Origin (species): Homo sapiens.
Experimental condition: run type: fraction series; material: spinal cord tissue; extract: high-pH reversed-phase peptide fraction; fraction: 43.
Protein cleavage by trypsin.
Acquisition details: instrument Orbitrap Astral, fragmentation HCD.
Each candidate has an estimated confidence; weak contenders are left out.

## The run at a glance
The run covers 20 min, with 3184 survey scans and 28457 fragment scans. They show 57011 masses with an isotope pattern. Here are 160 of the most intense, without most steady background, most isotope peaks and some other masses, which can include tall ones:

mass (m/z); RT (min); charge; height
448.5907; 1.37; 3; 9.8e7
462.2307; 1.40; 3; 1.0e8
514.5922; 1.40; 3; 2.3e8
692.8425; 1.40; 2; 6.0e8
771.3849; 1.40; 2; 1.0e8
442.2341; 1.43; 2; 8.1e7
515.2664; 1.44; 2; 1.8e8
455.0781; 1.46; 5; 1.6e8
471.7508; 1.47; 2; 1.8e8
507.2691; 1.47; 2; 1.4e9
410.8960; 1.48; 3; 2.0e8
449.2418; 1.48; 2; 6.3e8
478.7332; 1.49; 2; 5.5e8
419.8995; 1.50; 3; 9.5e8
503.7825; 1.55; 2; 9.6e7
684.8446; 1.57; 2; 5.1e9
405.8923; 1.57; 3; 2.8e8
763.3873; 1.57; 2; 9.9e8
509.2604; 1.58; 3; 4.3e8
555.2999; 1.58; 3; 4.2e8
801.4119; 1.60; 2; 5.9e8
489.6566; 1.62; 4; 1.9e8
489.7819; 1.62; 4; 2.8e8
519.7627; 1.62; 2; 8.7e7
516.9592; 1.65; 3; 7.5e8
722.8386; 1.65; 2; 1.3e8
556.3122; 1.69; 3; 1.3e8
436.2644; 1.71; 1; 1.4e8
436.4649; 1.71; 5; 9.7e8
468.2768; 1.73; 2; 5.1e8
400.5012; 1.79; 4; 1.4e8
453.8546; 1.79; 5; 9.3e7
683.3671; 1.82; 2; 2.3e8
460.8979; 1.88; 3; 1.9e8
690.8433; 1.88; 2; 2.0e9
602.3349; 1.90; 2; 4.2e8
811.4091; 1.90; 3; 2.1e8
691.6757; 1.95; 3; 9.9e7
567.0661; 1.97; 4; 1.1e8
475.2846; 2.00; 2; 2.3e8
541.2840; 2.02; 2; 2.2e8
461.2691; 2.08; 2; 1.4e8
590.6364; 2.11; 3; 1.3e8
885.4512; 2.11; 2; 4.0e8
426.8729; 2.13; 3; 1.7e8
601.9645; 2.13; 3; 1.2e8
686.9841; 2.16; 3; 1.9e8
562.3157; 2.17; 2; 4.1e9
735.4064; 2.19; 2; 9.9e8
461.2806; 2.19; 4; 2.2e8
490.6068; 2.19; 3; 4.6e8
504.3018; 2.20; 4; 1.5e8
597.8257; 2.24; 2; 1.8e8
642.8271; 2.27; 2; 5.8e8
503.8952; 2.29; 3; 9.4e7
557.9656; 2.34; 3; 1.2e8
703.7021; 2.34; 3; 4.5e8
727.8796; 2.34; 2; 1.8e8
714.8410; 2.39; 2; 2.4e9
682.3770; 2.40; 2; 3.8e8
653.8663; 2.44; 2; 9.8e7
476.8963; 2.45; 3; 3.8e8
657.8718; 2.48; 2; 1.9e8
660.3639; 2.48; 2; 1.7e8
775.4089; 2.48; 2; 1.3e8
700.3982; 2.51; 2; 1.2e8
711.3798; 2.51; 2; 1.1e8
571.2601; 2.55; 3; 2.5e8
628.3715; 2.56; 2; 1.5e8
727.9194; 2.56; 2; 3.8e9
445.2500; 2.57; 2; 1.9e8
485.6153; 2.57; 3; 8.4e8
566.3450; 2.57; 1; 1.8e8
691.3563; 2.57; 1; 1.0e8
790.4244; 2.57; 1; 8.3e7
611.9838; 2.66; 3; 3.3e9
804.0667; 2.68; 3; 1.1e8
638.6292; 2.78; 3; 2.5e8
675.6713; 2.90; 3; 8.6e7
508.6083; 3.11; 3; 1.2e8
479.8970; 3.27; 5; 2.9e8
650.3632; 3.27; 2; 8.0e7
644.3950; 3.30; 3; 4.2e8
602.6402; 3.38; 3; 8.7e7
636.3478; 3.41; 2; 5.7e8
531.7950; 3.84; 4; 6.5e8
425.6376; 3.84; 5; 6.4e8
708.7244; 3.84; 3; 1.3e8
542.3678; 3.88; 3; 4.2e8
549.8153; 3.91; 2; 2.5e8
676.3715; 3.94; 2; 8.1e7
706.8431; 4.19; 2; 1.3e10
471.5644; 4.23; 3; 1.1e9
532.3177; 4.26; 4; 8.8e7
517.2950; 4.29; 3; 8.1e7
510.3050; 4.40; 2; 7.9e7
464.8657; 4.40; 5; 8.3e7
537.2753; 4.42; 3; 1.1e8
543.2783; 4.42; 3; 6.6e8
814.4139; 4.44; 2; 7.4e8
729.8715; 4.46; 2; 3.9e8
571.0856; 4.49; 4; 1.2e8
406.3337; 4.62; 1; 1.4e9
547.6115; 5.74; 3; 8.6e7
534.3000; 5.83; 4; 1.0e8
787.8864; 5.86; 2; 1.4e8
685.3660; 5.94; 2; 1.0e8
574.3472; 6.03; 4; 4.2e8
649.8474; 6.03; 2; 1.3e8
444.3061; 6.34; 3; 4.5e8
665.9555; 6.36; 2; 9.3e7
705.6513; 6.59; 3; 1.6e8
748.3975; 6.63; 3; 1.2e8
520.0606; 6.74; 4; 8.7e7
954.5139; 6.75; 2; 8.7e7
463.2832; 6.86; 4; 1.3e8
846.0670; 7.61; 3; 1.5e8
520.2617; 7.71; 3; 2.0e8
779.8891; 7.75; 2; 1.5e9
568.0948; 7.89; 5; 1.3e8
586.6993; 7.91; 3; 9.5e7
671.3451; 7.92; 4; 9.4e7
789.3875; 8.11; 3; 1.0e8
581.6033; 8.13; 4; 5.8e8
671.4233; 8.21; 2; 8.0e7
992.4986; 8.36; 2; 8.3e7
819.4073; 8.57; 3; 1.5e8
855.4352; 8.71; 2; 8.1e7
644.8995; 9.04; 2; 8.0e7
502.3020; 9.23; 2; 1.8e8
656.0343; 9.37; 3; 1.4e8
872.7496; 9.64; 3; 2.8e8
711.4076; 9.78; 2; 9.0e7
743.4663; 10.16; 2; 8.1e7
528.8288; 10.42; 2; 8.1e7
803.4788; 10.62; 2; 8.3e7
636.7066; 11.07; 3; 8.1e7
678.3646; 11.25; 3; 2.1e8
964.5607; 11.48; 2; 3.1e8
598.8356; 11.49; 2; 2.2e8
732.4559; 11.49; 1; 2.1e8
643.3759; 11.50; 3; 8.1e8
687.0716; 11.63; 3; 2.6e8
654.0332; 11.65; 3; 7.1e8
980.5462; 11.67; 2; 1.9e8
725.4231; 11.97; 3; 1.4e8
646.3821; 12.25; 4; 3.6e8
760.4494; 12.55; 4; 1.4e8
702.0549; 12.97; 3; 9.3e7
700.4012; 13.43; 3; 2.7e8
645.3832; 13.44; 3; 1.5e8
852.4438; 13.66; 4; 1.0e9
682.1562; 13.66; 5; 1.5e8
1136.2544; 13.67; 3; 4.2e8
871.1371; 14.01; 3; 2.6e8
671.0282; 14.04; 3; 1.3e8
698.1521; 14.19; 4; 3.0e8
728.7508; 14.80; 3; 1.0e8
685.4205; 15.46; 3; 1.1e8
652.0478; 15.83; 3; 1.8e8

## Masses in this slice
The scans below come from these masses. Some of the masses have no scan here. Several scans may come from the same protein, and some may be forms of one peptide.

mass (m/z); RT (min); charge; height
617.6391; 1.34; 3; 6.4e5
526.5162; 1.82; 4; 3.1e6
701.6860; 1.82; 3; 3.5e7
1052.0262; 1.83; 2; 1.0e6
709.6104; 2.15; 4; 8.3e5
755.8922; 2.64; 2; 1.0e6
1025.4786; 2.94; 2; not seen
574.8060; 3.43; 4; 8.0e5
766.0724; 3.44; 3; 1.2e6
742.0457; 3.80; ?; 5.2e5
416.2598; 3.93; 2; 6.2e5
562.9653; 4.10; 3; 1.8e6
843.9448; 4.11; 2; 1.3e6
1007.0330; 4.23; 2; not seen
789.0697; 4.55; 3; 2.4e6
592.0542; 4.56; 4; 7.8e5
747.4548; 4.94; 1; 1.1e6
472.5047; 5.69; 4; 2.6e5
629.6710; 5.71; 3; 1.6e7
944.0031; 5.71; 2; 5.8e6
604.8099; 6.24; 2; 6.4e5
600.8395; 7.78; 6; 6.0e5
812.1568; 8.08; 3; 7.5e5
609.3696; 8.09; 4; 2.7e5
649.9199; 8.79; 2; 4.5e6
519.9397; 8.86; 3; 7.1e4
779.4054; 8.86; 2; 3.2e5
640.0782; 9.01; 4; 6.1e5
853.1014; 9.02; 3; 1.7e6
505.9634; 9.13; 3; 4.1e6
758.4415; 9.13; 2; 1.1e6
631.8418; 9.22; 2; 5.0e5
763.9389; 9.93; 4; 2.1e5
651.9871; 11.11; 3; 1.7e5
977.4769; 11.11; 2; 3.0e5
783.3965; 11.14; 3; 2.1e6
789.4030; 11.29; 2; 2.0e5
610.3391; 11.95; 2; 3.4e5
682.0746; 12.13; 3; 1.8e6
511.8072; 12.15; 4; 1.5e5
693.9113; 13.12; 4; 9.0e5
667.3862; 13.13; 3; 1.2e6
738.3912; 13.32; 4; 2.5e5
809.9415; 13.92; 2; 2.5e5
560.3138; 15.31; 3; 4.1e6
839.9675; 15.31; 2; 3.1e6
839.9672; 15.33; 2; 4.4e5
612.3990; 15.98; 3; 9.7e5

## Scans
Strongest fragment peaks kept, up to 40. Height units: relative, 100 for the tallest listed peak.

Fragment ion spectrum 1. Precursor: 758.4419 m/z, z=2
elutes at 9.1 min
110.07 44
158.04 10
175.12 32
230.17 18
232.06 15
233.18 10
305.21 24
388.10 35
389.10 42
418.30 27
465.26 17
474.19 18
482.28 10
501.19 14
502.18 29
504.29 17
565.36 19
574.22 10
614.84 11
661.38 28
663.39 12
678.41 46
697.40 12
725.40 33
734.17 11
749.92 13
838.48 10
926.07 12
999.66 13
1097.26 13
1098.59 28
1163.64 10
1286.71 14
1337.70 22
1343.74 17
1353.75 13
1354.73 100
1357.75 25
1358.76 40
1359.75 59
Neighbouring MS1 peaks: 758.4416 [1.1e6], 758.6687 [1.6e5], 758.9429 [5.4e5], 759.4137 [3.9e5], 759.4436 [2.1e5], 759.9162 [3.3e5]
Possible sequences: {"[TMTpro]-LFC[Carbamidomethyl]IPVHGIR": "confident"}
Peaks accounted for: 175.12 (y1); 482.28 (y4); 678.41 (y6); 1098.59 (y9); 418.30 (b1); 565.36 (b2); 725.40 (b3); 838.48 (b4); 614.84 (b8++); 465.26 (y4-NH3); 661.38 (y6-NH3); 697.40 (a3); 749.92 (precursor-NH3++); 504.29 (PVHGI internal); 110.07 (Imm-H); 305.21 (tag ion)

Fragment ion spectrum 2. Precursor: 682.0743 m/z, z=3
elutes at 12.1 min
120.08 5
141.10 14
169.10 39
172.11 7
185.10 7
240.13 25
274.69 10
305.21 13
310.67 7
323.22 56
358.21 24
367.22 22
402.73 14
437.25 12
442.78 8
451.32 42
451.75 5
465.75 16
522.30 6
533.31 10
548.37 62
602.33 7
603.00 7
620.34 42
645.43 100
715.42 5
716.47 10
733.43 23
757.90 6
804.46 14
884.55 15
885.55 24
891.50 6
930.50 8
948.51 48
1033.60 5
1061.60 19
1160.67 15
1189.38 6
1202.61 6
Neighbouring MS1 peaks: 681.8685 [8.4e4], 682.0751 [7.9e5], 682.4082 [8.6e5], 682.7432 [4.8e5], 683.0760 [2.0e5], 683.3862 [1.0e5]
Possible sequences: {"[TMTpro]-PMSLASGLVPAAPPK[TMTpro]": "confident"}
Peaks accounted for: 451.32 (y1); 548.37 (y2); 274.69 (y2++); 645.43 (y3); 323.22 (y3++); 716.47 (y4); 884.55 (y6); 442.78 (y6++); 533.31 (b2); 620.34 (b3); 733.43 (b4); 804.46 (b5); 891.50 (b6); 948.51 (b7); 1061.60 (b8); 1160.67 (b9); 602.33 (b3-H2O); 715.42 (b4-H2O); 930.50 (b7-H2O); 141.10 (PA-CO internal); 169.10 (PA internal); 240.13 (PAA internal); 305.21 (tag ion)

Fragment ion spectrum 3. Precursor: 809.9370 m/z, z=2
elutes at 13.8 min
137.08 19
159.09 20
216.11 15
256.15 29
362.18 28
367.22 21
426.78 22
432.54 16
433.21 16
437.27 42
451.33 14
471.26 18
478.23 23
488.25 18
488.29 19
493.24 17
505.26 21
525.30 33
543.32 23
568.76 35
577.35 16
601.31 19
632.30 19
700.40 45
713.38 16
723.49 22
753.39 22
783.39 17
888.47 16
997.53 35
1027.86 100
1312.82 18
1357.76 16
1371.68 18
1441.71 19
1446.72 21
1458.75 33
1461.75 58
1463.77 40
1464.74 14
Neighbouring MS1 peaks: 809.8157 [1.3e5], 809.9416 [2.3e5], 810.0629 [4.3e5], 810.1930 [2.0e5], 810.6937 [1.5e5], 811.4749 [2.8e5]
Possible sequences: {"[TMTpro]-YGPVVSFWFGR": "possible"}
Peaks accounted for: 997.53 (y8); 525.30 (b2); 362.18 (y3-NH3); 159.09 (Imm-W)

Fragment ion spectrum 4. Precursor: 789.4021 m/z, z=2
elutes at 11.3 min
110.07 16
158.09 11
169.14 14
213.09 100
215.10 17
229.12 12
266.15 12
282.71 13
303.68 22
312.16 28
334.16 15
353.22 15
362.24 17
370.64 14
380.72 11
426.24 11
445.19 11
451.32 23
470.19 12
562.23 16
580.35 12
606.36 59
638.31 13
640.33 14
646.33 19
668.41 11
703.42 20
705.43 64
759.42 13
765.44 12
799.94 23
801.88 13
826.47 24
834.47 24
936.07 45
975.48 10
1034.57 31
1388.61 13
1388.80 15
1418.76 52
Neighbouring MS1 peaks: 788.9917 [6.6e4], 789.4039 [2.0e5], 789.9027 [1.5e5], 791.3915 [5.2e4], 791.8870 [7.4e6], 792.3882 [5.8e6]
Possible sequences: {"[TMTpro]-GPFVEAEVPDVD": "confident"}
Peaks accounted for: 445.19 (y4); 362.24 (b1); 606.36 (b3); 705.43 (b4); 834.47 (b5); 1034.57 (b7); 215.10 (y2-H2O); 312.16 (VPD internal)

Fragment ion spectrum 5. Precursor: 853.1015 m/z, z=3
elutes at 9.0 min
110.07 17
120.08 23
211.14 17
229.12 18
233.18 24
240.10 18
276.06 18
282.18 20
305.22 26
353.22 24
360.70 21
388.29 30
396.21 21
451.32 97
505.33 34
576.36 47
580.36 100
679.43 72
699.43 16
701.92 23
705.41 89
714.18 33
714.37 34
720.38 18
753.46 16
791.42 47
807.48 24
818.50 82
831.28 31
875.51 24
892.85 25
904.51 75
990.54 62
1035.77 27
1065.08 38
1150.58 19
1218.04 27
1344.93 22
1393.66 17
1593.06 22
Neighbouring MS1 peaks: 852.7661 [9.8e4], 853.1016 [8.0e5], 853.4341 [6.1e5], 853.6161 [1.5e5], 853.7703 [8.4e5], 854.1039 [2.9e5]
Possible sequences: {"[TMTpro]-SLAELGDC[Carbamidomethyl]NEDLEQVEK[TMTpro]": "confident"}
Peaks accounted for: 451.32 (y1); 580.36 (y2); 679.43 (y3); 807.48 (y4); 505.33 (b2); 576.36 (b3); 705.41 (b4); 818.50 (b5); 875.51 (b6); 990.54 (b7); 1150.58 (b8); 1393.66 (b10); 229.12 (DL internal); 276.06 (DC[Carbamidomethyl] internal); 305.22 (tag ion)

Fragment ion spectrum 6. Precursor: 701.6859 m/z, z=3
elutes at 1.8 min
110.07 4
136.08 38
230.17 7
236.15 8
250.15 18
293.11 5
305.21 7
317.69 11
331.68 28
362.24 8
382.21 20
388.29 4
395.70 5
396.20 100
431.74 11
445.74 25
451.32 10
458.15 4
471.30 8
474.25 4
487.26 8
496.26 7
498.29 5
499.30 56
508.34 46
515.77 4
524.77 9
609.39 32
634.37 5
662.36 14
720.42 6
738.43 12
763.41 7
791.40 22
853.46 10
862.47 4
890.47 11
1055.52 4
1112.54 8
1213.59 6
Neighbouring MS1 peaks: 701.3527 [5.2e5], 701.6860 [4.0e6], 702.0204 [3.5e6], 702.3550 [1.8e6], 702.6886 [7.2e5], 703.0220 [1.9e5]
Possible sequences: {"[TMTpro]-GHYEVTGSDDETGK[TMTpro]": "confident"}
Peaks accounted for: 451.32 (y1); 508.34 (y2); 609.39 (y3); 738.43 (y4); 853.46 (y5); 1055.52 (y7); 1112.54 (y8); 1213.59 (y9); 362.24 (b1); 499.30 (b2); 250.15 (b2++); 662.36 (b3); 331.68 (b3++); 791.40 (b4); 396.20 (b4++); 890.47 (b5); 445.74 (b5++); 496.26 (b6++); 524.77 (b7++); 720.42 (y4-H2O); 487.26 (b6-H2O++); 515.77 (b7-H2O++); 471.30 (a2); 634.37 (a3); 763.41 (a4); 862.47 (a5); 293.11 (YE internal); 110.07 (Imm-H); 136.08 (Imm-Y); 305.21 (tag ion)

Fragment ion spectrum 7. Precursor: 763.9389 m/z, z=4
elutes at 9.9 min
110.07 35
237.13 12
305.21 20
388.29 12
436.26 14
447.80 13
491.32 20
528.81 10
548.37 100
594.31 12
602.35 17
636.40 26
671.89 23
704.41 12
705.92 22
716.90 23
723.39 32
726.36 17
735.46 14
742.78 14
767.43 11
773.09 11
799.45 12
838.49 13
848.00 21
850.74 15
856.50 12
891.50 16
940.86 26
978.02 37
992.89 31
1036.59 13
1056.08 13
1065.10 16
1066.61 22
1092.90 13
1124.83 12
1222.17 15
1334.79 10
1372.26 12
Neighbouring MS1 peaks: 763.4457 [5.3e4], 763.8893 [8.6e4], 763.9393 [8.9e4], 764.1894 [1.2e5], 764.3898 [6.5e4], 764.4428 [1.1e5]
Possible sequences: {"[TMTpro]-MK[TMTpro]LPQFGISTPGSDLHVNAK[TMTpro]": "probable"}
Peaks accounted for: 636.40 (y3); 735.46 (y4); 491.32 (b3++); 705.92 (b7++); 856.50 (b10++); 848.00 (b10-NH3++); 110.07 (Imm-H); 305.21 (tag ion)

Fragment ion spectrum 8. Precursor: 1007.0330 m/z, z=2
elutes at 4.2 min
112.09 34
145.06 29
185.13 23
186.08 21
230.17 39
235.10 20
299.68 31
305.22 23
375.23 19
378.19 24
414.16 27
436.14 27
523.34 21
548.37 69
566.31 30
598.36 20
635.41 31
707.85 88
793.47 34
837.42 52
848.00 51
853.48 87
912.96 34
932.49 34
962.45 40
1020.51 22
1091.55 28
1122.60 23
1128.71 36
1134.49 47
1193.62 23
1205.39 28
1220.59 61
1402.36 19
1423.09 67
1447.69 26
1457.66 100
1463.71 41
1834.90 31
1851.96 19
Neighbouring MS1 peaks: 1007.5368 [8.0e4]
Possible sequences: {"[TMTpro]-SLEGEAEAEASSPK[TMTpro]": "confident"}
Peaks accounted for: 548.37 (y2); 635.41 (y3); 793.47 (y5); 1122.60 (y8); 1193.62 (y9); 1020.51 (b7); 1091.55 (b8); 1220.59 (b9); 1447.69 (b12-H2O); 305.22 (tag ion)

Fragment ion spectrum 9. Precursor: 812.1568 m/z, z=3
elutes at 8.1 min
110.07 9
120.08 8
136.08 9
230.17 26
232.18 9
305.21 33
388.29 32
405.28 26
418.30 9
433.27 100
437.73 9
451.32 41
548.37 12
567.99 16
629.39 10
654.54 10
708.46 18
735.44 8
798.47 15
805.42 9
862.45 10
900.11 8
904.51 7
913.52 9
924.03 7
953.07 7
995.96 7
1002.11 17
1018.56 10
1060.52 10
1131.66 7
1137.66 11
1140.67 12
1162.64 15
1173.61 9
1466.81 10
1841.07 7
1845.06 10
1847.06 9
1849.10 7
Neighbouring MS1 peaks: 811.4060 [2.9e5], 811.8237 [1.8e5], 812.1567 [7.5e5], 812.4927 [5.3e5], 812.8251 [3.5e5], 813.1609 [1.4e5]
Possible sequences: {"[TMTpro]-QPVFGANYIK[TMTpro]GTVK[TMTpro]": "confident"}
Peaks accounted for: 451.32 (y1); 708.46 (y4); 953.07 (y12++); 433.27 (b1); 629.39 (b3); 904.51 (b6); 1018.56 (b7); 405.28 (a1); 120.08 (Imm-F); 136.08 (Imm-Y); 305.21 (tag ion)

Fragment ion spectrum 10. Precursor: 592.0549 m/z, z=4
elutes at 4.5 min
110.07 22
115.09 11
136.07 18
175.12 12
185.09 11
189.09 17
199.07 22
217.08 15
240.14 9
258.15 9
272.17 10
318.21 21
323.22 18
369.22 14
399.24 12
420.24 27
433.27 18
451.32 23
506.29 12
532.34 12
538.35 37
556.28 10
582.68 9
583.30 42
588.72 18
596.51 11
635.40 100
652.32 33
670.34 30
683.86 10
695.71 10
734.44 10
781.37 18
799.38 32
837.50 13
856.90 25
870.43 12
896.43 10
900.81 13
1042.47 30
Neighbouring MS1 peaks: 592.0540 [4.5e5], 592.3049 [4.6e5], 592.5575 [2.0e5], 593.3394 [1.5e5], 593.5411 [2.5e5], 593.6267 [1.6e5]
Possible sequences: {"[TMTpro]-DYSEADGLSERTTPSK[TMTpro] with an M+1 precursor": "probable"}
Peaks accounted for: 451.32 (y1); 538.35 (y2); 635.40 (y3); 318.21 (y3++); 837.50 (y5); 420.24 (b1); 583.30 (b2); 670.34 (b3); 799.38 (b4); 870.43 (b5); 1042.47 (b7); 652.32 (b3-H2O); 781.37 (b4-H2O); 856.90 (b13-NH3++); 185.09 (PS internal); 189.09 (SE-CO internal); 199.07 (SE-H2O internal); 217.08 (SE internal); 240.14 (GLS-H2O internal); 258.15 (GLS internal); 136.07 (Imm-Y)

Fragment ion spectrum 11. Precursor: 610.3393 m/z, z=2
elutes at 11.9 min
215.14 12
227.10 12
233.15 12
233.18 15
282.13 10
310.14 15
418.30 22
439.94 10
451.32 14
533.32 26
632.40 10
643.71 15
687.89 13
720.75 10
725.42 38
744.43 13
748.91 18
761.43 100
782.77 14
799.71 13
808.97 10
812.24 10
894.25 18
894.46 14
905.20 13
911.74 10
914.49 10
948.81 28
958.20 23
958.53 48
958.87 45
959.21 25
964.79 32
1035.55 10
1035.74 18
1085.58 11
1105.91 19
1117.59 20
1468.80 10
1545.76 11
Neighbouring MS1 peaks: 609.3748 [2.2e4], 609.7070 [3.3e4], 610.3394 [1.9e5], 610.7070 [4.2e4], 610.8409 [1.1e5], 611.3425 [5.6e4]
Possible sequences: {"[TMTpro]-LDIDPETI": "probable"}
Peaks accounted for: 233.15 (y2); 418.30 (b1); 533.32 (b2); 761.43 (b4); 215.14 (y2-H2O)

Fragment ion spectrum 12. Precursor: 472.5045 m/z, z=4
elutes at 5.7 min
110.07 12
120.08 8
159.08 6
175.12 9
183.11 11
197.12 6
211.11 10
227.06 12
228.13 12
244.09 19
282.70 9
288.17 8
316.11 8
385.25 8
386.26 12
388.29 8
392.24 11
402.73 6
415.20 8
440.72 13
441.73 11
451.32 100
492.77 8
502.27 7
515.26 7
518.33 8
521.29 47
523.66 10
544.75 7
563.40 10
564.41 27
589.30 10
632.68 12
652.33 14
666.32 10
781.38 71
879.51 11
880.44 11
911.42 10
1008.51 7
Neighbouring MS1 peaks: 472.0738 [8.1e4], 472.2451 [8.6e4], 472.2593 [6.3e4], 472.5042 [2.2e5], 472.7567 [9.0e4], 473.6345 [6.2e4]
Possible sequences: {"[TMTpro]-SEMEVQDAELK[TMTpro]": "confident"}
Peaks accounted for: 451.32 (y1); 564.41 (y2); 282.70 (y2++); 879.51 (y5); 392.24 (b1); 521.29 (b2); 652.33 (b3); 781.38 (b4); 880.44 (b5); 1008.51 (b6); 228.13 (VQ internal); 244.09 (QD internal); 316.11 (DAE internal)

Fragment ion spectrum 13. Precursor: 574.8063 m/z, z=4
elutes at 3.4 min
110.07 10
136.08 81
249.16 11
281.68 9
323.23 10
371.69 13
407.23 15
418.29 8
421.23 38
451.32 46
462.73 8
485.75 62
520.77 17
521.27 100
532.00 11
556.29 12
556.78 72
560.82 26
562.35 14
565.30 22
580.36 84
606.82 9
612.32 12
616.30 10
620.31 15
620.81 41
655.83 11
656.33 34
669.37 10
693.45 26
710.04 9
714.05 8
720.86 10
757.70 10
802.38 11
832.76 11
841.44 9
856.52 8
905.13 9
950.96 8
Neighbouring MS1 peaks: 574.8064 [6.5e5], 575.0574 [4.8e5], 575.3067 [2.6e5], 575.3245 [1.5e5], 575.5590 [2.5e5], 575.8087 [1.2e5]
Possible sequences: {"[TMTpro]-GHENVEAAQAEYIEK[TMTpro]": "confident"}
Peaks accounted for: 451.32 (y1); 580.36 (y2); 693.45 (y3); 856.52 (y4); 371.69 (b4++); 841.44 (b5); 421.23 (b5++); 485.75 (b6++); 521.27 (b7++); 556.78 (b8++); 620.81 (b9++); 656.33 (b10++); 720.86 (b11++); 802.38 (b12++); 562.35 (y2-H2O); 281.68 (y2-H2O++); 110.07 (Imm-H); 136.08 (Imm-Y)

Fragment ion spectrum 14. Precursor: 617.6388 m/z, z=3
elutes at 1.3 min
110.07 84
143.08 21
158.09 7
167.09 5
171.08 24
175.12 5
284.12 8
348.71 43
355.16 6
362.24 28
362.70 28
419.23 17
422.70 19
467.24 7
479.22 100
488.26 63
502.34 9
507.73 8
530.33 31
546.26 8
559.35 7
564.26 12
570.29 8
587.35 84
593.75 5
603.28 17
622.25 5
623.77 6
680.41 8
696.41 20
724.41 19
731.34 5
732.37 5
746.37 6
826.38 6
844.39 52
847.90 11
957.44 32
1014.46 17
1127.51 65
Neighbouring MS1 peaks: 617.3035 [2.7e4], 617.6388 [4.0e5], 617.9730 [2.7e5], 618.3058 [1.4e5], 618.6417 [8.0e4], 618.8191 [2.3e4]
Possible sequences: {"[TMTpro]-GPAGHP[Oxidation]GP[Oxidation]P[Oxidation]GADGAQGR": "probable"}
Peaks accounted for: 175.12 (y1); 488.26 (y5); 603.28 (y6); 731.34 (y8); 844.39 (y9); 422.70 (y9++); 957.44 (y10); 479.22 (y10++); 1014.46 (y11); 507.73 (y11++); 1127.51 (y12); 564.26 (y12++); 362.24 (b1); 530.33 (b3); 587.35 (b4); 724.41 (b5); 362.70 (b5++); 419.23 (b6++); 746.37 (b14++); 158.09 (y1-NH3); 826.38 (y9-H2O); 623.77 (y13-H2O++); 559.35 (a4); 696.41 (a5); 143.08 (P[Oxidation]G-CO internal); 171.08 (P[Oxidation]G internal); 284.12 (P[Oxidation]GP[Oxidation] internal); 355.16 (P[Oxidation]P[Oxidation]GA internal); 110.07 (Imm-H)

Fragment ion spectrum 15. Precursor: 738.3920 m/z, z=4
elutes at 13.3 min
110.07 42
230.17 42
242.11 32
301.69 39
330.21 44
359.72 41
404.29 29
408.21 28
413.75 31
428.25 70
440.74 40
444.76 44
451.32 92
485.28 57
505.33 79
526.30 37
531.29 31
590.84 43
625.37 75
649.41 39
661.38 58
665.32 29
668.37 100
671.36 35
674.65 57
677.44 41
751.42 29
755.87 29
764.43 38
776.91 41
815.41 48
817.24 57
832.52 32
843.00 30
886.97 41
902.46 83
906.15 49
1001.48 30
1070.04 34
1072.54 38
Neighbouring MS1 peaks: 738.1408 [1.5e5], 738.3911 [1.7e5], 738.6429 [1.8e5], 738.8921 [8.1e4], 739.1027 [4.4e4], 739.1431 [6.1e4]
Possible sequences: {"[TMTpro]-VTPGSTC[Carbamidomethyl]AVFGLGGVGLSAVM[Oxidation]GC[Carbamidomethyl]K[TMTpro] with an M+1 precursor": "probable"}
Peaks accounted for: 451.32 (y1); 668.37 (y3); 815.41 (y4); 408.21 (y4++); 1072.54 (y7); 671.36 (y10++); 886.97 (y15++); 404.29 (b1); 505.33 (b2); 242.11 (PGS internal)

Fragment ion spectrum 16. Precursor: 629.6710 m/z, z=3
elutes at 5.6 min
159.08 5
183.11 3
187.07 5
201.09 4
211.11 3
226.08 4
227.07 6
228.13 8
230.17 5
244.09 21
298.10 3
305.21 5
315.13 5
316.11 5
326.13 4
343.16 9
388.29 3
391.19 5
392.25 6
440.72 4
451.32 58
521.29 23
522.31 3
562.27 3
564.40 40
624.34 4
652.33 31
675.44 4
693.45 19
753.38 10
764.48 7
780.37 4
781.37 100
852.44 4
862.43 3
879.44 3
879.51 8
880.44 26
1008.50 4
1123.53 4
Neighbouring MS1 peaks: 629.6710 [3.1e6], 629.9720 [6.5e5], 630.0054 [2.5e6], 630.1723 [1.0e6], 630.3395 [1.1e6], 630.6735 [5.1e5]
The same neutral mass as scan 12, at another charge and at about the same time. Shared peaks include scan 12's b2, b3, b4, b5, b6, y1, y2 and y5.
Possible sequences: {"[TMTpro]-SEMEVQDAELK[TMTpro]": "confident"}
Peaks accounted for: 451.32 (y1); 564.40 (y2); 693.45 (y3); 764.48 (y4); 879.51 (y5); 392.25 (b1); 521.29 (b2); 652.33 (b3); 781.37 (b4); 880.44 (b5); 1008.50 (b6); 1123.53 (b7); 675.44 (y3-H2O); 862.43 (b5-H2O); 624.34 (a3); 753.38 (a4); 852.44 (a5); 159.08 (DA-CO internal); 187.07 (DA internal); 201.09 (AE internal); 228.13 (VQ internal); 244.09 (QD internal); 298.10 (DAE-H2O internal); 315.13 (QDA internal); 316.11 (DAE internal); 343.16 (VQD internal); 305.21 (tag ion)

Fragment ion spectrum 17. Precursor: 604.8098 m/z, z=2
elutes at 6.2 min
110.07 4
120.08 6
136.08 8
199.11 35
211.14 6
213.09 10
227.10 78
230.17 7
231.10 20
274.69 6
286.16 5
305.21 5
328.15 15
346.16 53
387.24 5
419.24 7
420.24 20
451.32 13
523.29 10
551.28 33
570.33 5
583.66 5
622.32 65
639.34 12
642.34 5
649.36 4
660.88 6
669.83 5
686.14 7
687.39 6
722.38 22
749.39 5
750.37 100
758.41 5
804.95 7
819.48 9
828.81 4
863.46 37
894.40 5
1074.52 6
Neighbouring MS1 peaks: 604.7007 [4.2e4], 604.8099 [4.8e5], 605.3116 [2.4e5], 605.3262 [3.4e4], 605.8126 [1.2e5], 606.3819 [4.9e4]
Possible sequences: {"[TMTpro]-DMAQLPET": "probable"}
Peaks accounted for: 346.16 (y3); 420.24 (b1); 551.28 (b2); 622.32 (b3); 750.37 (b4); 863.46 (b5); 231.10 (y2-H2O); 328.15 (y3-H2O); 523.29 (a2); 722.38 (a4); 199.11 (PE-CO internal); 211.14 (LP internal); 227.10 (PE internal); 305.21 (tag ion)

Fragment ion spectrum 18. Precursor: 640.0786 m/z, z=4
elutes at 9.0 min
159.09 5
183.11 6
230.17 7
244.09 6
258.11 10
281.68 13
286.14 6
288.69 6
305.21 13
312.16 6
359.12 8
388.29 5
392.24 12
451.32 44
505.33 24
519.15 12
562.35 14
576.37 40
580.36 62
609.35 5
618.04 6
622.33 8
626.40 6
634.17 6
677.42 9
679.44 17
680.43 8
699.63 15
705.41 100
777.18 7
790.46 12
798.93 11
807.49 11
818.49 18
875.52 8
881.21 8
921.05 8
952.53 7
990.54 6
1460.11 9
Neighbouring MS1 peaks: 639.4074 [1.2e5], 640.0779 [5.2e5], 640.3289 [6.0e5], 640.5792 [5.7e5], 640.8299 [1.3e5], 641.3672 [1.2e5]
The same neutral mass as scan 5, at another charge and at about the same time. Recurring here: scan 5's b4, b5, b6, b7, y1, y2, y3 and y4.
Possible sequences: {"[TMTpro]-SLAELGDC[Carbamidomethyl]NEDLEQVEK[TMTpro]": "confident"}
Peaks accounted for: 451.32 (y1); 580.36 (y2); 679.44 (y3); 807.49 (y4); 392.24 (b1); 505.33 (b2); 576.37 (b3); 705.41 (b4); 818.49 (b5); 875.52 (b6); 990.54 (b7); 562.35 (y2-H2O); 281.68 (y2-H2O++); 790.46 (y4-NH3); 677.42 (a4); 244.09 (NE internal); 258.11 (EQ internal); 286.14 (LGD internal); 359.12 (NED internal); 519.15 (DC[Carbamidomethyl]NE internal); 305.21 (tag ion)

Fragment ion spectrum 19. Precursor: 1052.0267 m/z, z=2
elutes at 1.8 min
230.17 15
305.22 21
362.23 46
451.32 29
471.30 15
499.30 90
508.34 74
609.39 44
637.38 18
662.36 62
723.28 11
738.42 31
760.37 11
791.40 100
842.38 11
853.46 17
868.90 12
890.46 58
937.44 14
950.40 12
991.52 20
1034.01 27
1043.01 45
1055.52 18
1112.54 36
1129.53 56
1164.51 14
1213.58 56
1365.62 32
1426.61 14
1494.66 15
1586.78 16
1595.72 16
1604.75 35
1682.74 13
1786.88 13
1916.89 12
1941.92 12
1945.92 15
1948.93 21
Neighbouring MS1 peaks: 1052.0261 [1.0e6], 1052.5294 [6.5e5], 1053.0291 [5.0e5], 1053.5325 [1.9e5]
Same neutral mass as scan 6, in a different charge state and at about the same time. The peaks in common include that scan's y1, y2, y3, y4, y5, y7, y8 and y9.
Possible sequences: {"[TMTpro]-GHYEVTGSDDETGK[TMTpro]": "confident"}
Peaks accounted for: 451.32 (y1); 508.34 (y2); 609.39 (y3); 738.42 (y4); 853.46 (y5); 1055.52 (y7); 1112.54 (y8); 1213.58 (y9); 1604.75 (y12); 362.23 (b1); 499.30 (b2); 662.36 (b3); 791.40 (b4); 890.46 (b5); 991.52 (b6); 1365.62 (b10); 1494.66 (b11); 1595.72 (b12); 471.30 (a2); 1043.01 (precursor-H2O++); 305.22 (tag ion)

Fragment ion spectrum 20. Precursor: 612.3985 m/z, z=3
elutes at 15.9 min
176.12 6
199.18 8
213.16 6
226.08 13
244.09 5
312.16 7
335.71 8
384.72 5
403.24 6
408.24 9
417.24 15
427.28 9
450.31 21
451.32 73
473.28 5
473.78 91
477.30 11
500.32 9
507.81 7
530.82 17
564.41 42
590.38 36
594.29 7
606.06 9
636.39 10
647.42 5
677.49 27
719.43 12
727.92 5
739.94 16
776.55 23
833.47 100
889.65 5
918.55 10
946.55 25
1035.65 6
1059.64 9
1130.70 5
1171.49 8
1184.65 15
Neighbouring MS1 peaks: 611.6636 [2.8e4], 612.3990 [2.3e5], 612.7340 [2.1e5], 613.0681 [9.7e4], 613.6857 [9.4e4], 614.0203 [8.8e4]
Possible sequences: {"[TMTpro]-TALENLIVLLK[TMTpro]": "confident"}
Peaks accounted for: 451.32 (y1); 564.41 (y2); 677.49 (y3); 776.55 (y4); 889.65 (y5); 477.30 (b2); 590.38 (b3); 719.43 (b4); 833.47 (b5); 946.55 (b6); 1059.64 (b7); 213.16 (IV internal); 226.08 (EN-H2O internal); 244.09 (EN internal)

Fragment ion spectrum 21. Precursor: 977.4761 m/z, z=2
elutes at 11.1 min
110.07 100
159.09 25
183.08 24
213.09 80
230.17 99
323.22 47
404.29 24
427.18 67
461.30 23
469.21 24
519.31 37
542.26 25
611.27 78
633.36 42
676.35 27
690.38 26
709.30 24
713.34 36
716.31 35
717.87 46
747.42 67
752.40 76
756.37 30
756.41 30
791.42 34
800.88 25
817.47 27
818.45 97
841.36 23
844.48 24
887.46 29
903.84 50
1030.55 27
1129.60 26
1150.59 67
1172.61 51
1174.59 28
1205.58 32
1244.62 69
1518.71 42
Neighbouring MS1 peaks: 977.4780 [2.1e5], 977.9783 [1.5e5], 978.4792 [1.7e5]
Possible sequences: {"[TMTpro]-VDIDAPDVDVHGPDW": "confident"}
Peaks accounted for: 611.27 (y5); 404.29 (b1); 519.31 (b2); 747.42 (b4); 818.45 (b5); 1030.55 (b7); 1129.60 (b8); 1244.62 (b9); 427.18 (PDVD internal); 110.07 (Imm-H); 159.09 (Imm-W)

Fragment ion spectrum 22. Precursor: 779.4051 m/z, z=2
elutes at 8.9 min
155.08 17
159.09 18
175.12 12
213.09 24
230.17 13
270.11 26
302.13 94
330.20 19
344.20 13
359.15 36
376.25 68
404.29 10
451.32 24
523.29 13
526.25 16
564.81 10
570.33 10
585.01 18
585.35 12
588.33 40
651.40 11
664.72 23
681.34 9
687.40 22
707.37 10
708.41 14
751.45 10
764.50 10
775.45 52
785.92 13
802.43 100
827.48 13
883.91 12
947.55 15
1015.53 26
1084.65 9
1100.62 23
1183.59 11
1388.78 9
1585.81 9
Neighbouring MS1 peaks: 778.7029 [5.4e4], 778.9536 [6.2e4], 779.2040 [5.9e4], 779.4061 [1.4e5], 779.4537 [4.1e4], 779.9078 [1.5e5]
Possible sequences: {"[TMTpro]-APDVDVNIAGPDA": "confident"}
Peaks accounted for: 302.13 (y3); 359.15 (y4); 376.25 (b1); 588.33 (b3); 687.40 (b4); 802.43 (b5); 1015.53 (b7); 155.08 (GP internal); 213.09 (PD internal); 270.11 (GPD internal); 526.25 (PDVDV internal)

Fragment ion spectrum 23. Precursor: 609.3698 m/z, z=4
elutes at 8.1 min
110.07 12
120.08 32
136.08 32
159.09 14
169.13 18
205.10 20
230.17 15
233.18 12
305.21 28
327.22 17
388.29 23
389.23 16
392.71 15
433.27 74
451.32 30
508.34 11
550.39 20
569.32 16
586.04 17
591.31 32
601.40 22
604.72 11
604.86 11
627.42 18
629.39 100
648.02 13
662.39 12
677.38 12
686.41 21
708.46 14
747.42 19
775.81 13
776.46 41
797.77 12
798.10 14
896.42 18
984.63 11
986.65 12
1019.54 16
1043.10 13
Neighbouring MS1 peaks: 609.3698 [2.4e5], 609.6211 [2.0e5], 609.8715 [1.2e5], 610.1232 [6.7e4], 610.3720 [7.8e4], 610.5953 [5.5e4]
The same neutral mass as scan 9, at another charge and at about the same time. Shared peaks include that scan's b1, b3, y1 and y4.
Possible sequences: {"[TMTpro]-QPVFGANYIK[TMTpro]GTVK[TMTpro]": "confident"}
Peaks accounted for: 451.32 (y1); 550.39 (y2); 708.46 (y4); 627.42 (y6++); 433.27 (b1); 629.39 (b3); 776.46 (b4); 601.40 (a3); 604.86 (precursor-H2O++++); 205.10 (FG internal); 120.08 (Imm-F); 136.08 (Imm-Y); 305.21 (tag ion)

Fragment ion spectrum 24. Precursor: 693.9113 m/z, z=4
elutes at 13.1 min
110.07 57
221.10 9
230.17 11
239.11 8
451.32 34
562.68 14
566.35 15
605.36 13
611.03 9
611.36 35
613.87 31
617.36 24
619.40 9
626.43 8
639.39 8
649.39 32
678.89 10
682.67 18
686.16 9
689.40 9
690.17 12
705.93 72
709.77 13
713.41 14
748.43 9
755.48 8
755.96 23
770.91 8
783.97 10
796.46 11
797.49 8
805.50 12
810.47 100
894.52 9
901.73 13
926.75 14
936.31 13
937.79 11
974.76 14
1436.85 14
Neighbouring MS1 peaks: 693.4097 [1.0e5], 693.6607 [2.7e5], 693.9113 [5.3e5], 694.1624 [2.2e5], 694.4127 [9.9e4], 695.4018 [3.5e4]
Possible sequences: {"[TMTpro]-K[TMTpro]FNLDALVTHTLPFDK[TMTpro] with an M+1 precursor": "confident"}
Peaks accounted for: 451.32 (y1); 566.35 (y2); 713.41 (y3); 810.47 (y4); 613.87 (b5++); 649.39 (b6++); 705.93 (b7++); 605.36 (b5-NH3++); 797.49 (b9-NH3++); 689.40 (precursor-NH3++++); 221.10 (TH-H2O internal); 239.11 (TH internal); 110.07 (Imm-H)

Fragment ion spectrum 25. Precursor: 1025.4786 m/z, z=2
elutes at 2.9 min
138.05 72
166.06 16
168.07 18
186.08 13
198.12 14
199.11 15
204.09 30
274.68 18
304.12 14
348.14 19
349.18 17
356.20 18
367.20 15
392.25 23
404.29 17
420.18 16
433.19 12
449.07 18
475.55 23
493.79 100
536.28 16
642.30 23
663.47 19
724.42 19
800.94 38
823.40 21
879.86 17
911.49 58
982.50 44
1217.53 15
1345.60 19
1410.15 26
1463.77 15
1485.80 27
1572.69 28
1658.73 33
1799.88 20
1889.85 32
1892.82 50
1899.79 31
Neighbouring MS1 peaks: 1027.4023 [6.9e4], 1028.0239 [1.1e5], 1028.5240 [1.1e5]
Possible sequences: {"[TMTpro]-SSPEQSYQGDMYPTR": "probable"}
Peaks accounted for: 536.28 (y4); 420.18 (y7++); 1217.53 (y10); 1345.60 (y11); 1658.73 (y14); 392.25 (b1); 356.20 (y3-NH3)

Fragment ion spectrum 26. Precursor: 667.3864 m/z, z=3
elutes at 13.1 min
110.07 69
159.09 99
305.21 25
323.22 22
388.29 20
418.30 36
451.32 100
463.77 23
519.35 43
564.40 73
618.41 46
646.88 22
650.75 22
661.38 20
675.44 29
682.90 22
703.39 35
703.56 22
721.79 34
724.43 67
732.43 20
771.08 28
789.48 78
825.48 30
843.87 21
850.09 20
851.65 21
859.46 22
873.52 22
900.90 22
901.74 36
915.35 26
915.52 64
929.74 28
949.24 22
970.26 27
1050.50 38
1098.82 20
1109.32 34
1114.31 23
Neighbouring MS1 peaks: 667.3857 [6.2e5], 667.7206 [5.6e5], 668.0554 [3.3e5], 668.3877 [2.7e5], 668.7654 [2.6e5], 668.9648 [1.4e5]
Possible sequences: {"[TMTpro]-LTVGNWSLTC[Carbamidomethyl]LK[TMTpro]": "confident"}
Peaks accounted for: 451.32 (y1); 564.40 (y2); 724.43 (y3); 825.48 (y4); 418.30 (b1); 519.35 (b2); 618.41 (b3); 675.44 (b4); 789.48 (b5); 661.38 (precursor-H2O+++); 159.09 (Imm-W); 305.21 (tag ion)

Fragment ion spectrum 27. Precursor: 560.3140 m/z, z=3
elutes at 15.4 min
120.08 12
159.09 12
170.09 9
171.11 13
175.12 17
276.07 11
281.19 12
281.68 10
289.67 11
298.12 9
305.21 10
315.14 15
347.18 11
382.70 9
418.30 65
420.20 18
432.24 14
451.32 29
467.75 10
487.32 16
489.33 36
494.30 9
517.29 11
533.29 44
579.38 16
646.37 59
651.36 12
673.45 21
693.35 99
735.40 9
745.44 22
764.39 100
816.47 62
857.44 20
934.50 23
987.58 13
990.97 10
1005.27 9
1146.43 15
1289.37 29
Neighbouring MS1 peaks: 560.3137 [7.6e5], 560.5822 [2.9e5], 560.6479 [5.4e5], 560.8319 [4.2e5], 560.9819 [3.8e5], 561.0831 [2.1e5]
Possible sequences: {"[TMTpro]-LC[Carbamidomethyl]DAVAVLLNMR": "confident"}
Peaks accounted for: 175.12 (y1); 420.20 (y3); 533.29 (y4); 646.37 (y5); 745.44 (y6); 816.47 (y7); 418.30 (b1); 693.35 (b3); 764.39 (b4); 934.50 (b6); 171.11 (AV internal); 276.07 (C[Carbamidomethyl]D internal); 305.21 (tag ion)

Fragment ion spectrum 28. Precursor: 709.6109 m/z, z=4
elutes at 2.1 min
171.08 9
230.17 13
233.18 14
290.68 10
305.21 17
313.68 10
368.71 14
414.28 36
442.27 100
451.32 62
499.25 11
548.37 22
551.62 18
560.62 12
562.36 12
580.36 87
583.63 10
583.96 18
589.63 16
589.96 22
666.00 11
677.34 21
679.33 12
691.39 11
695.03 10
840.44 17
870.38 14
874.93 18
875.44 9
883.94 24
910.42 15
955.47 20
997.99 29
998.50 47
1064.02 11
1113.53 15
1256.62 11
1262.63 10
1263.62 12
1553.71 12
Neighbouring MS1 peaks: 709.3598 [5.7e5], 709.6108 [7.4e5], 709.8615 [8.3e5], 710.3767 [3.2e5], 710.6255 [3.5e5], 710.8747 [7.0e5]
Possible sequences: {"[TMTpro]-HPSQQDTRPAEQSLDMEEK[TMTpro] with an M+1 precursor": "confident"}
Peaks accounted for: 451.32 (y1); 580.36 (y2); 840.44 (y4); 955.47 (y5); 442.27 (b1); 313.68 (b3++); 499.25 (b6++); 560.62 (b12+++); 883.94 (b13++); 589.63 (b13+++); 997.99 (b15++); 562.36 (y2-H2O); 691.39 (y3-H2O); 368.71 (b4-H2O++); 874.93 (b13-H2O++); 875.44 (b13-NH3++); 414.28 (a1); 305.21 (tag ion); 589.96 (b13+++ M+1); 998.50 (b15++ M+1)

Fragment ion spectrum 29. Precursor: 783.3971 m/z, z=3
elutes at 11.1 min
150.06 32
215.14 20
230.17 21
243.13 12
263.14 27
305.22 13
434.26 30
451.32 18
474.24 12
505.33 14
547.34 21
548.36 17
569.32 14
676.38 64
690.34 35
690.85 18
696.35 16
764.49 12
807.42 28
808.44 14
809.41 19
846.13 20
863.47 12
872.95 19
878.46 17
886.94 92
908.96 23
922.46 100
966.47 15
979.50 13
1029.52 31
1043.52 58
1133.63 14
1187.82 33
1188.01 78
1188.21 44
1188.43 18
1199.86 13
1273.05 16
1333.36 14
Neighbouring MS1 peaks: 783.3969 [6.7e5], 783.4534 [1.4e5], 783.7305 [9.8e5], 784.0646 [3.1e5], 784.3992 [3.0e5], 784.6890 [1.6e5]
Possible sequences: {"[TMTpro]-EIEMASEERPPAQALEIM": "confident"}
Peaks accounted for: 150.06 (y1); 263.14 (y2); 434.26 (b1); 547.34 (b2); 676.38 (b3); 807.42 (b4); 878.46 (b5); 690.34 (b9++); 886.94 (b13++); 922.46 (b14++); 1043.52 (b16++); 215.14 (IE-CO internal); 243.13 (IE internal); 305.22 (tag ion)

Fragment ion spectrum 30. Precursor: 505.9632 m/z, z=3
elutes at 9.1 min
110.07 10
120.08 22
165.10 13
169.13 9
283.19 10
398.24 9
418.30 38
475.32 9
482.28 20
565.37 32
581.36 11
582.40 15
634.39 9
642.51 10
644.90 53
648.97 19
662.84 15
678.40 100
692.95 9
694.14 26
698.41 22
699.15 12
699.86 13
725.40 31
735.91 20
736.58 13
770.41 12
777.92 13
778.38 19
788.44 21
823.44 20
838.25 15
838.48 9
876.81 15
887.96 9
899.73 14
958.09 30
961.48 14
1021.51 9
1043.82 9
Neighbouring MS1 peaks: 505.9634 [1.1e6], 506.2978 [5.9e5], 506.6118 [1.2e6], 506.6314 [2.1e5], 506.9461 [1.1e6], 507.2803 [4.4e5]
Same neutral mass as scan 1, in a different charge state and at about the same time. Recurring here: that scan's b1, b2, b3, b4, y4 and y6.
Possible sequences: {"[TMTpro]-LFC[Carbamidomethyl]IPVHGIR": "confident"}
Peaks accounted for: 482.28 (y4); 581.36 (y5); 678.40 (y6); 418.30 (b1); 565.37 (b2); 725.40 (b3); 838.48 (b4); 110.07 (Imm-H); 120.08 (Imm-F)

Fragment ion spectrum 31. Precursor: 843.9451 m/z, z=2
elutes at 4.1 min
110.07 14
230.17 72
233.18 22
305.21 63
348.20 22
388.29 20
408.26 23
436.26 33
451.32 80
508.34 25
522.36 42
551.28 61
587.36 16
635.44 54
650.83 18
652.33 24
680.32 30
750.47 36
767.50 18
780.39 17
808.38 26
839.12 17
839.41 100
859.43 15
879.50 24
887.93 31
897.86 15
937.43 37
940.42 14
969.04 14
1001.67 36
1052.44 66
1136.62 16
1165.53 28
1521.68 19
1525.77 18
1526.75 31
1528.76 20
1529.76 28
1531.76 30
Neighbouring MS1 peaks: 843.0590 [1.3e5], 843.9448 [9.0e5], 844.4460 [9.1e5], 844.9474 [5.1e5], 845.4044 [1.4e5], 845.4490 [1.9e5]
Possible sequences: {"[TMTpro]-MDEQEDLAK[TMTpro]": "confident"}
Peaks accounted for: 451.32 (y1); 522.36 (y2); 635.44 (y3); 750.47 (y4); 879.50 (y5); 1136.62 (y7); 436.26 (b1); 551.28 (b2); 680.32 (b3); 808.38 (b4); 937.43 (b5); 1052.44 (b6); 1165.53 (b7); 408.26 (a1); 652.33 (a3); 780.39 (a4); 305.21 (tag ion)

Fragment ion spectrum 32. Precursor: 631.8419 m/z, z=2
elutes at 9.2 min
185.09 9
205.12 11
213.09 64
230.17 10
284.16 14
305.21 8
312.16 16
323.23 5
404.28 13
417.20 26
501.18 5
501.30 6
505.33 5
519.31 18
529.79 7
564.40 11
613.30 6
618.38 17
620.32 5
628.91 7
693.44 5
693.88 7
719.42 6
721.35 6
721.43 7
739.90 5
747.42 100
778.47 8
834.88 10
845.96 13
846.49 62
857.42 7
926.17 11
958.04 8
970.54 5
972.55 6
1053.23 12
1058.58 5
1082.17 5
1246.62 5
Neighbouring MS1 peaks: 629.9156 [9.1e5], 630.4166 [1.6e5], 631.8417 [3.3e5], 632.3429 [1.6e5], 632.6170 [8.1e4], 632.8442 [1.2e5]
Possible sequences: {"[TMTpro]-VDVEVPDVS": "confident"}
Peaks accounted for: 205.12 (y2); 417.20 (y4); 404.28 (b1); 519.31 (b2); 618.38 (b3); 747.42 (b4); 846.49 (b5); 1058.58 (b7); 501.30 (b2-H2O); 719.42 (a4); 185.09 (PD-CO internal); 213.09 (PD internal); 312.16 (VPD internal); 305.21 (tag ion)

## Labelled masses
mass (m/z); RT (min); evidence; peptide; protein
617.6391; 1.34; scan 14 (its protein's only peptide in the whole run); [TMTpro]-GPAGHP[Oxidation]GP[Oxidation]P[Oxidation]GADGAQGR; COL5A3 (rests on one peptide)
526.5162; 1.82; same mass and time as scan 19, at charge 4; [TMTpro]-GHYEVTGSDDETGK[TMTpro]; AHNAK
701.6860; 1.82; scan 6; [TMTpro]-GHYEVTGSDDETGK[TMTpro]; AHNAK
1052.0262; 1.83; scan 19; [TMTpro]-GHYEVTGSDDETGK[TMTpro]; AHNAK
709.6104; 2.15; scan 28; [TMTpro]-HPSQQDTRPAEQSLDMEEK[TMTpro] with an M+1 precursor; EPB41L1
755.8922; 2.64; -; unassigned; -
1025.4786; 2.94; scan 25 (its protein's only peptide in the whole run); [TMTpro]-SSPEQSYQGDMYPTR; GPRC5C (rests on one peptide)
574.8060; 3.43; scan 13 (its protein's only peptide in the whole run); [TMTpro]-GHENVEAAQAEYIEK[TMTpro]; PCCB (rests on one peptide)
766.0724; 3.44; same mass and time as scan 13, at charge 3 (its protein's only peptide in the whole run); [TMTpro]-GHENVEAAQAEYIEK[TMTpro]; PCCB (rests on one peptide)
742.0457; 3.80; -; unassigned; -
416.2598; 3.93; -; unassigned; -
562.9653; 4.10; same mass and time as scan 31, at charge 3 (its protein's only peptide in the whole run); [TMTpro]-MDEQEDLAK[TMTpro]; DAAM2 (rests on one peptide)
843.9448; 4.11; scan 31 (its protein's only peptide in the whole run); [TMTpro]-MDEQEDLAK[TMTpro]; DAAM2 (rests on one peptide)
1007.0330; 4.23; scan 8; [TMTpro]-SLEGEAEAEASSPK[TMTpro]; AHNAK
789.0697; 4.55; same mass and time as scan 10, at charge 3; [TMTpro]-DYSEADGLSERTTPSK[TMTpro] with an M+1 precursor; EPB41L1
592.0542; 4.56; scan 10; [TMTpro]-DYSEADGLSERTTPSK[TMTpro] with an M+1 precursor; EPB41L1
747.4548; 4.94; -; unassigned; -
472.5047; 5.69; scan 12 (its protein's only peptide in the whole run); [TMTpro]-SEMEVQDAELK[TMTpro]; PA2G4 (rests on one peptide)
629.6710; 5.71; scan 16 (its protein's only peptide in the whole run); [TMTpro]-SEMEVQDAELK[TMTpro]; PA2G4 (rests on one peptide)
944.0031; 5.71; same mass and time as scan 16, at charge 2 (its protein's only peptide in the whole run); [TMTpro]-SEMEVQDAELK[TMTpro]; PA2G4 (rests on one peptide)
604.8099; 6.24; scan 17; [TMTpro]-DMAQLPET; MAP4
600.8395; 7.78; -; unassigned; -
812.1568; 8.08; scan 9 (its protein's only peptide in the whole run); [TMTpro]-QPVFGANYIK[TMTpro]GTVK[TMTpro]; WBP2 (rests on one peptide)
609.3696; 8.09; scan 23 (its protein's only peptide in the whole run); [TMTpro]-QPVFGANYIK[TMTpro]GTVK[TMTpro]; WBP2 (rests on one peptide)
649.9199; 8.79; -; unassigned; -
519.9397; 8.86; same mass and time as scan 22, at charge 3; [TMTpro]-APDVDVNIAGPDA; AHNAK
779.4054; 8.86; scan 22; [TMTpro]-APDVDVNIAGPDA; AHNAK
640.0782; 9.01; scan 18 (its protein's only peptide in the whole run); [TMTpro]-SLAELGDC[Carbamidomethyl]NEDLEQVEK[TMTpro]; SPON1 (rests on one peptide)
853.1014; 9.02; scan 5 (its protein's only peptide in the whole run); [TMTpro]-SLAELGDC[Carbamidomethyl]NEDLEQVEK[TMTpro]; SPON1 (rests on one peptide)
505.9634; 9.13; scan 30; [TMTpro]-LFC[Carbamidomethyl]IPVHGIR; IMPA1
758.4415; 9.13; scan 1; [TMTpro]-LFC[Carbamidomethyl]IPVHGIR; IMPA1
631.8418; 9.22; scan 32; [TMTpro]-VDVEVPDVS; AHNAK
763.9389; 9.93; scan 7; [TMTpro]-MK[TMTpro]LPQFGISTPGSDLHVNAK[TMTpro]; AHNAK
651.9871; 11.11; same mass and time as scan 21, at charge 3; [TMTpro]-VDIDAPDVDVHGPDW; AHNAK
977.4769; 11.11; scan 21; [TMTpro]-VDIDAPDVDVHGPDW; AHNAK
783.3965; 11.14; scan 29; [TMTpro]-EIEMASEERPPAQALEIM; MAP4
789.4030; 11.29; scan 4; [TMTpro]-GPFVEAEVPDVD; AHNAK
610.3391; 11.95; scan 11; [TMTpro]-LDIDPETI; MTHFD1
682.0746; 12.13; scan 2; [TMTpro]-PMSLASGLVPAAPPK[TMTpro]; MAP4
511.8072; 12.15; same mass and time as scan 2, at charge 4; [TMTpro]-PMSLASGLVPAAPPK[TMTpro]; MAP4
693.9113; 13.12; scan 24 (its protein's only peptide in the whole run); [TMTpro]-K[TMTpro]FNLDALVTHTLPFDK[TMTpro] with an M+1 precursor; ADH4 (rests on one peptide)
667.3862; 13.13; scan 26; [TMTpro]-LTVGNWSLTC[Carbamidomethyl]LK[TMTpro]; HECTD1
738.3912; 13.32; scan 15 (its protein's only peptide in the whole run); [TMTpro]-VTPGSTC[Carbamidomethyl]AVFGLGGVGLSAVM[Oxidation]GC[Carbamidomethyl]K[TMTpro] with an M+1 precursor; ADH1B (or a close relative) (rests on one peptide)
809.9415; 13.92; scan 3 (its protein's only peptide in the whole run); [TMTpro]-YGPVVSFWFGR (uncertain); CYP20A1, if the peptide is right (rests on one peptide)
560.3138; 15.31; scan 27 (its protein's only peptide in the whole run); [TMTpro]-LC[Carbamidomethyl]DAVAVLLNMR; LSS (rests on one peptide)
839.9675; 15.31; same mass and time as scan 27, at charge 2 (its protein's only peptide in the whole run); [TMTpro]-LC[Carbamidomethyl]DAVAVLLNMR; LSS (rests on one peptide)
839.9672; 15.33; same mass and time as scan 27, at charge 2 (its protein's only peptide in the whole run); [TMTpro]-LC[Carbamidomethyl]DAVAVLLNMR; LSS (rests on one peptide)
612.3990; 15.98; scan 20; [TMTpro]-TALENLIVLLK[TMTpro]; HECTD1

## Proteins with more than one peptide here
- Scans 2, 17 and 29: 3 peptides of Microtubule-associated protein 4 (MAP4, P27816). These scans cover residues 225-242, 477-484 and 740-754 of its 1152 residues.
- Scans 4, 6, 7, 8, 19, 21, 22 and 32: 7 peptides of Neuroblast differentiation-associated protein AHNAK (AHNAK, Q09666). These scans cover residues 731-745, 1290-1298, 1819-1830, 5057-5069, 5406-5425, 5752-5765 and 5834-5847 of its 5890 residues.
- Scans 10 and 28: 2 peptides of Band 4.1-like protein 1 (EPB41L1, Q9H4G0). These scans cover residues 48-82 of its 881 residues.
- Scans 20 and 26: 2 peptides of E3 ubiquitin-protein ligase HECTD1 (HECTD1, Q9ULT8). These scans cover residues 753-764 and 891-901 of its 2610 residues.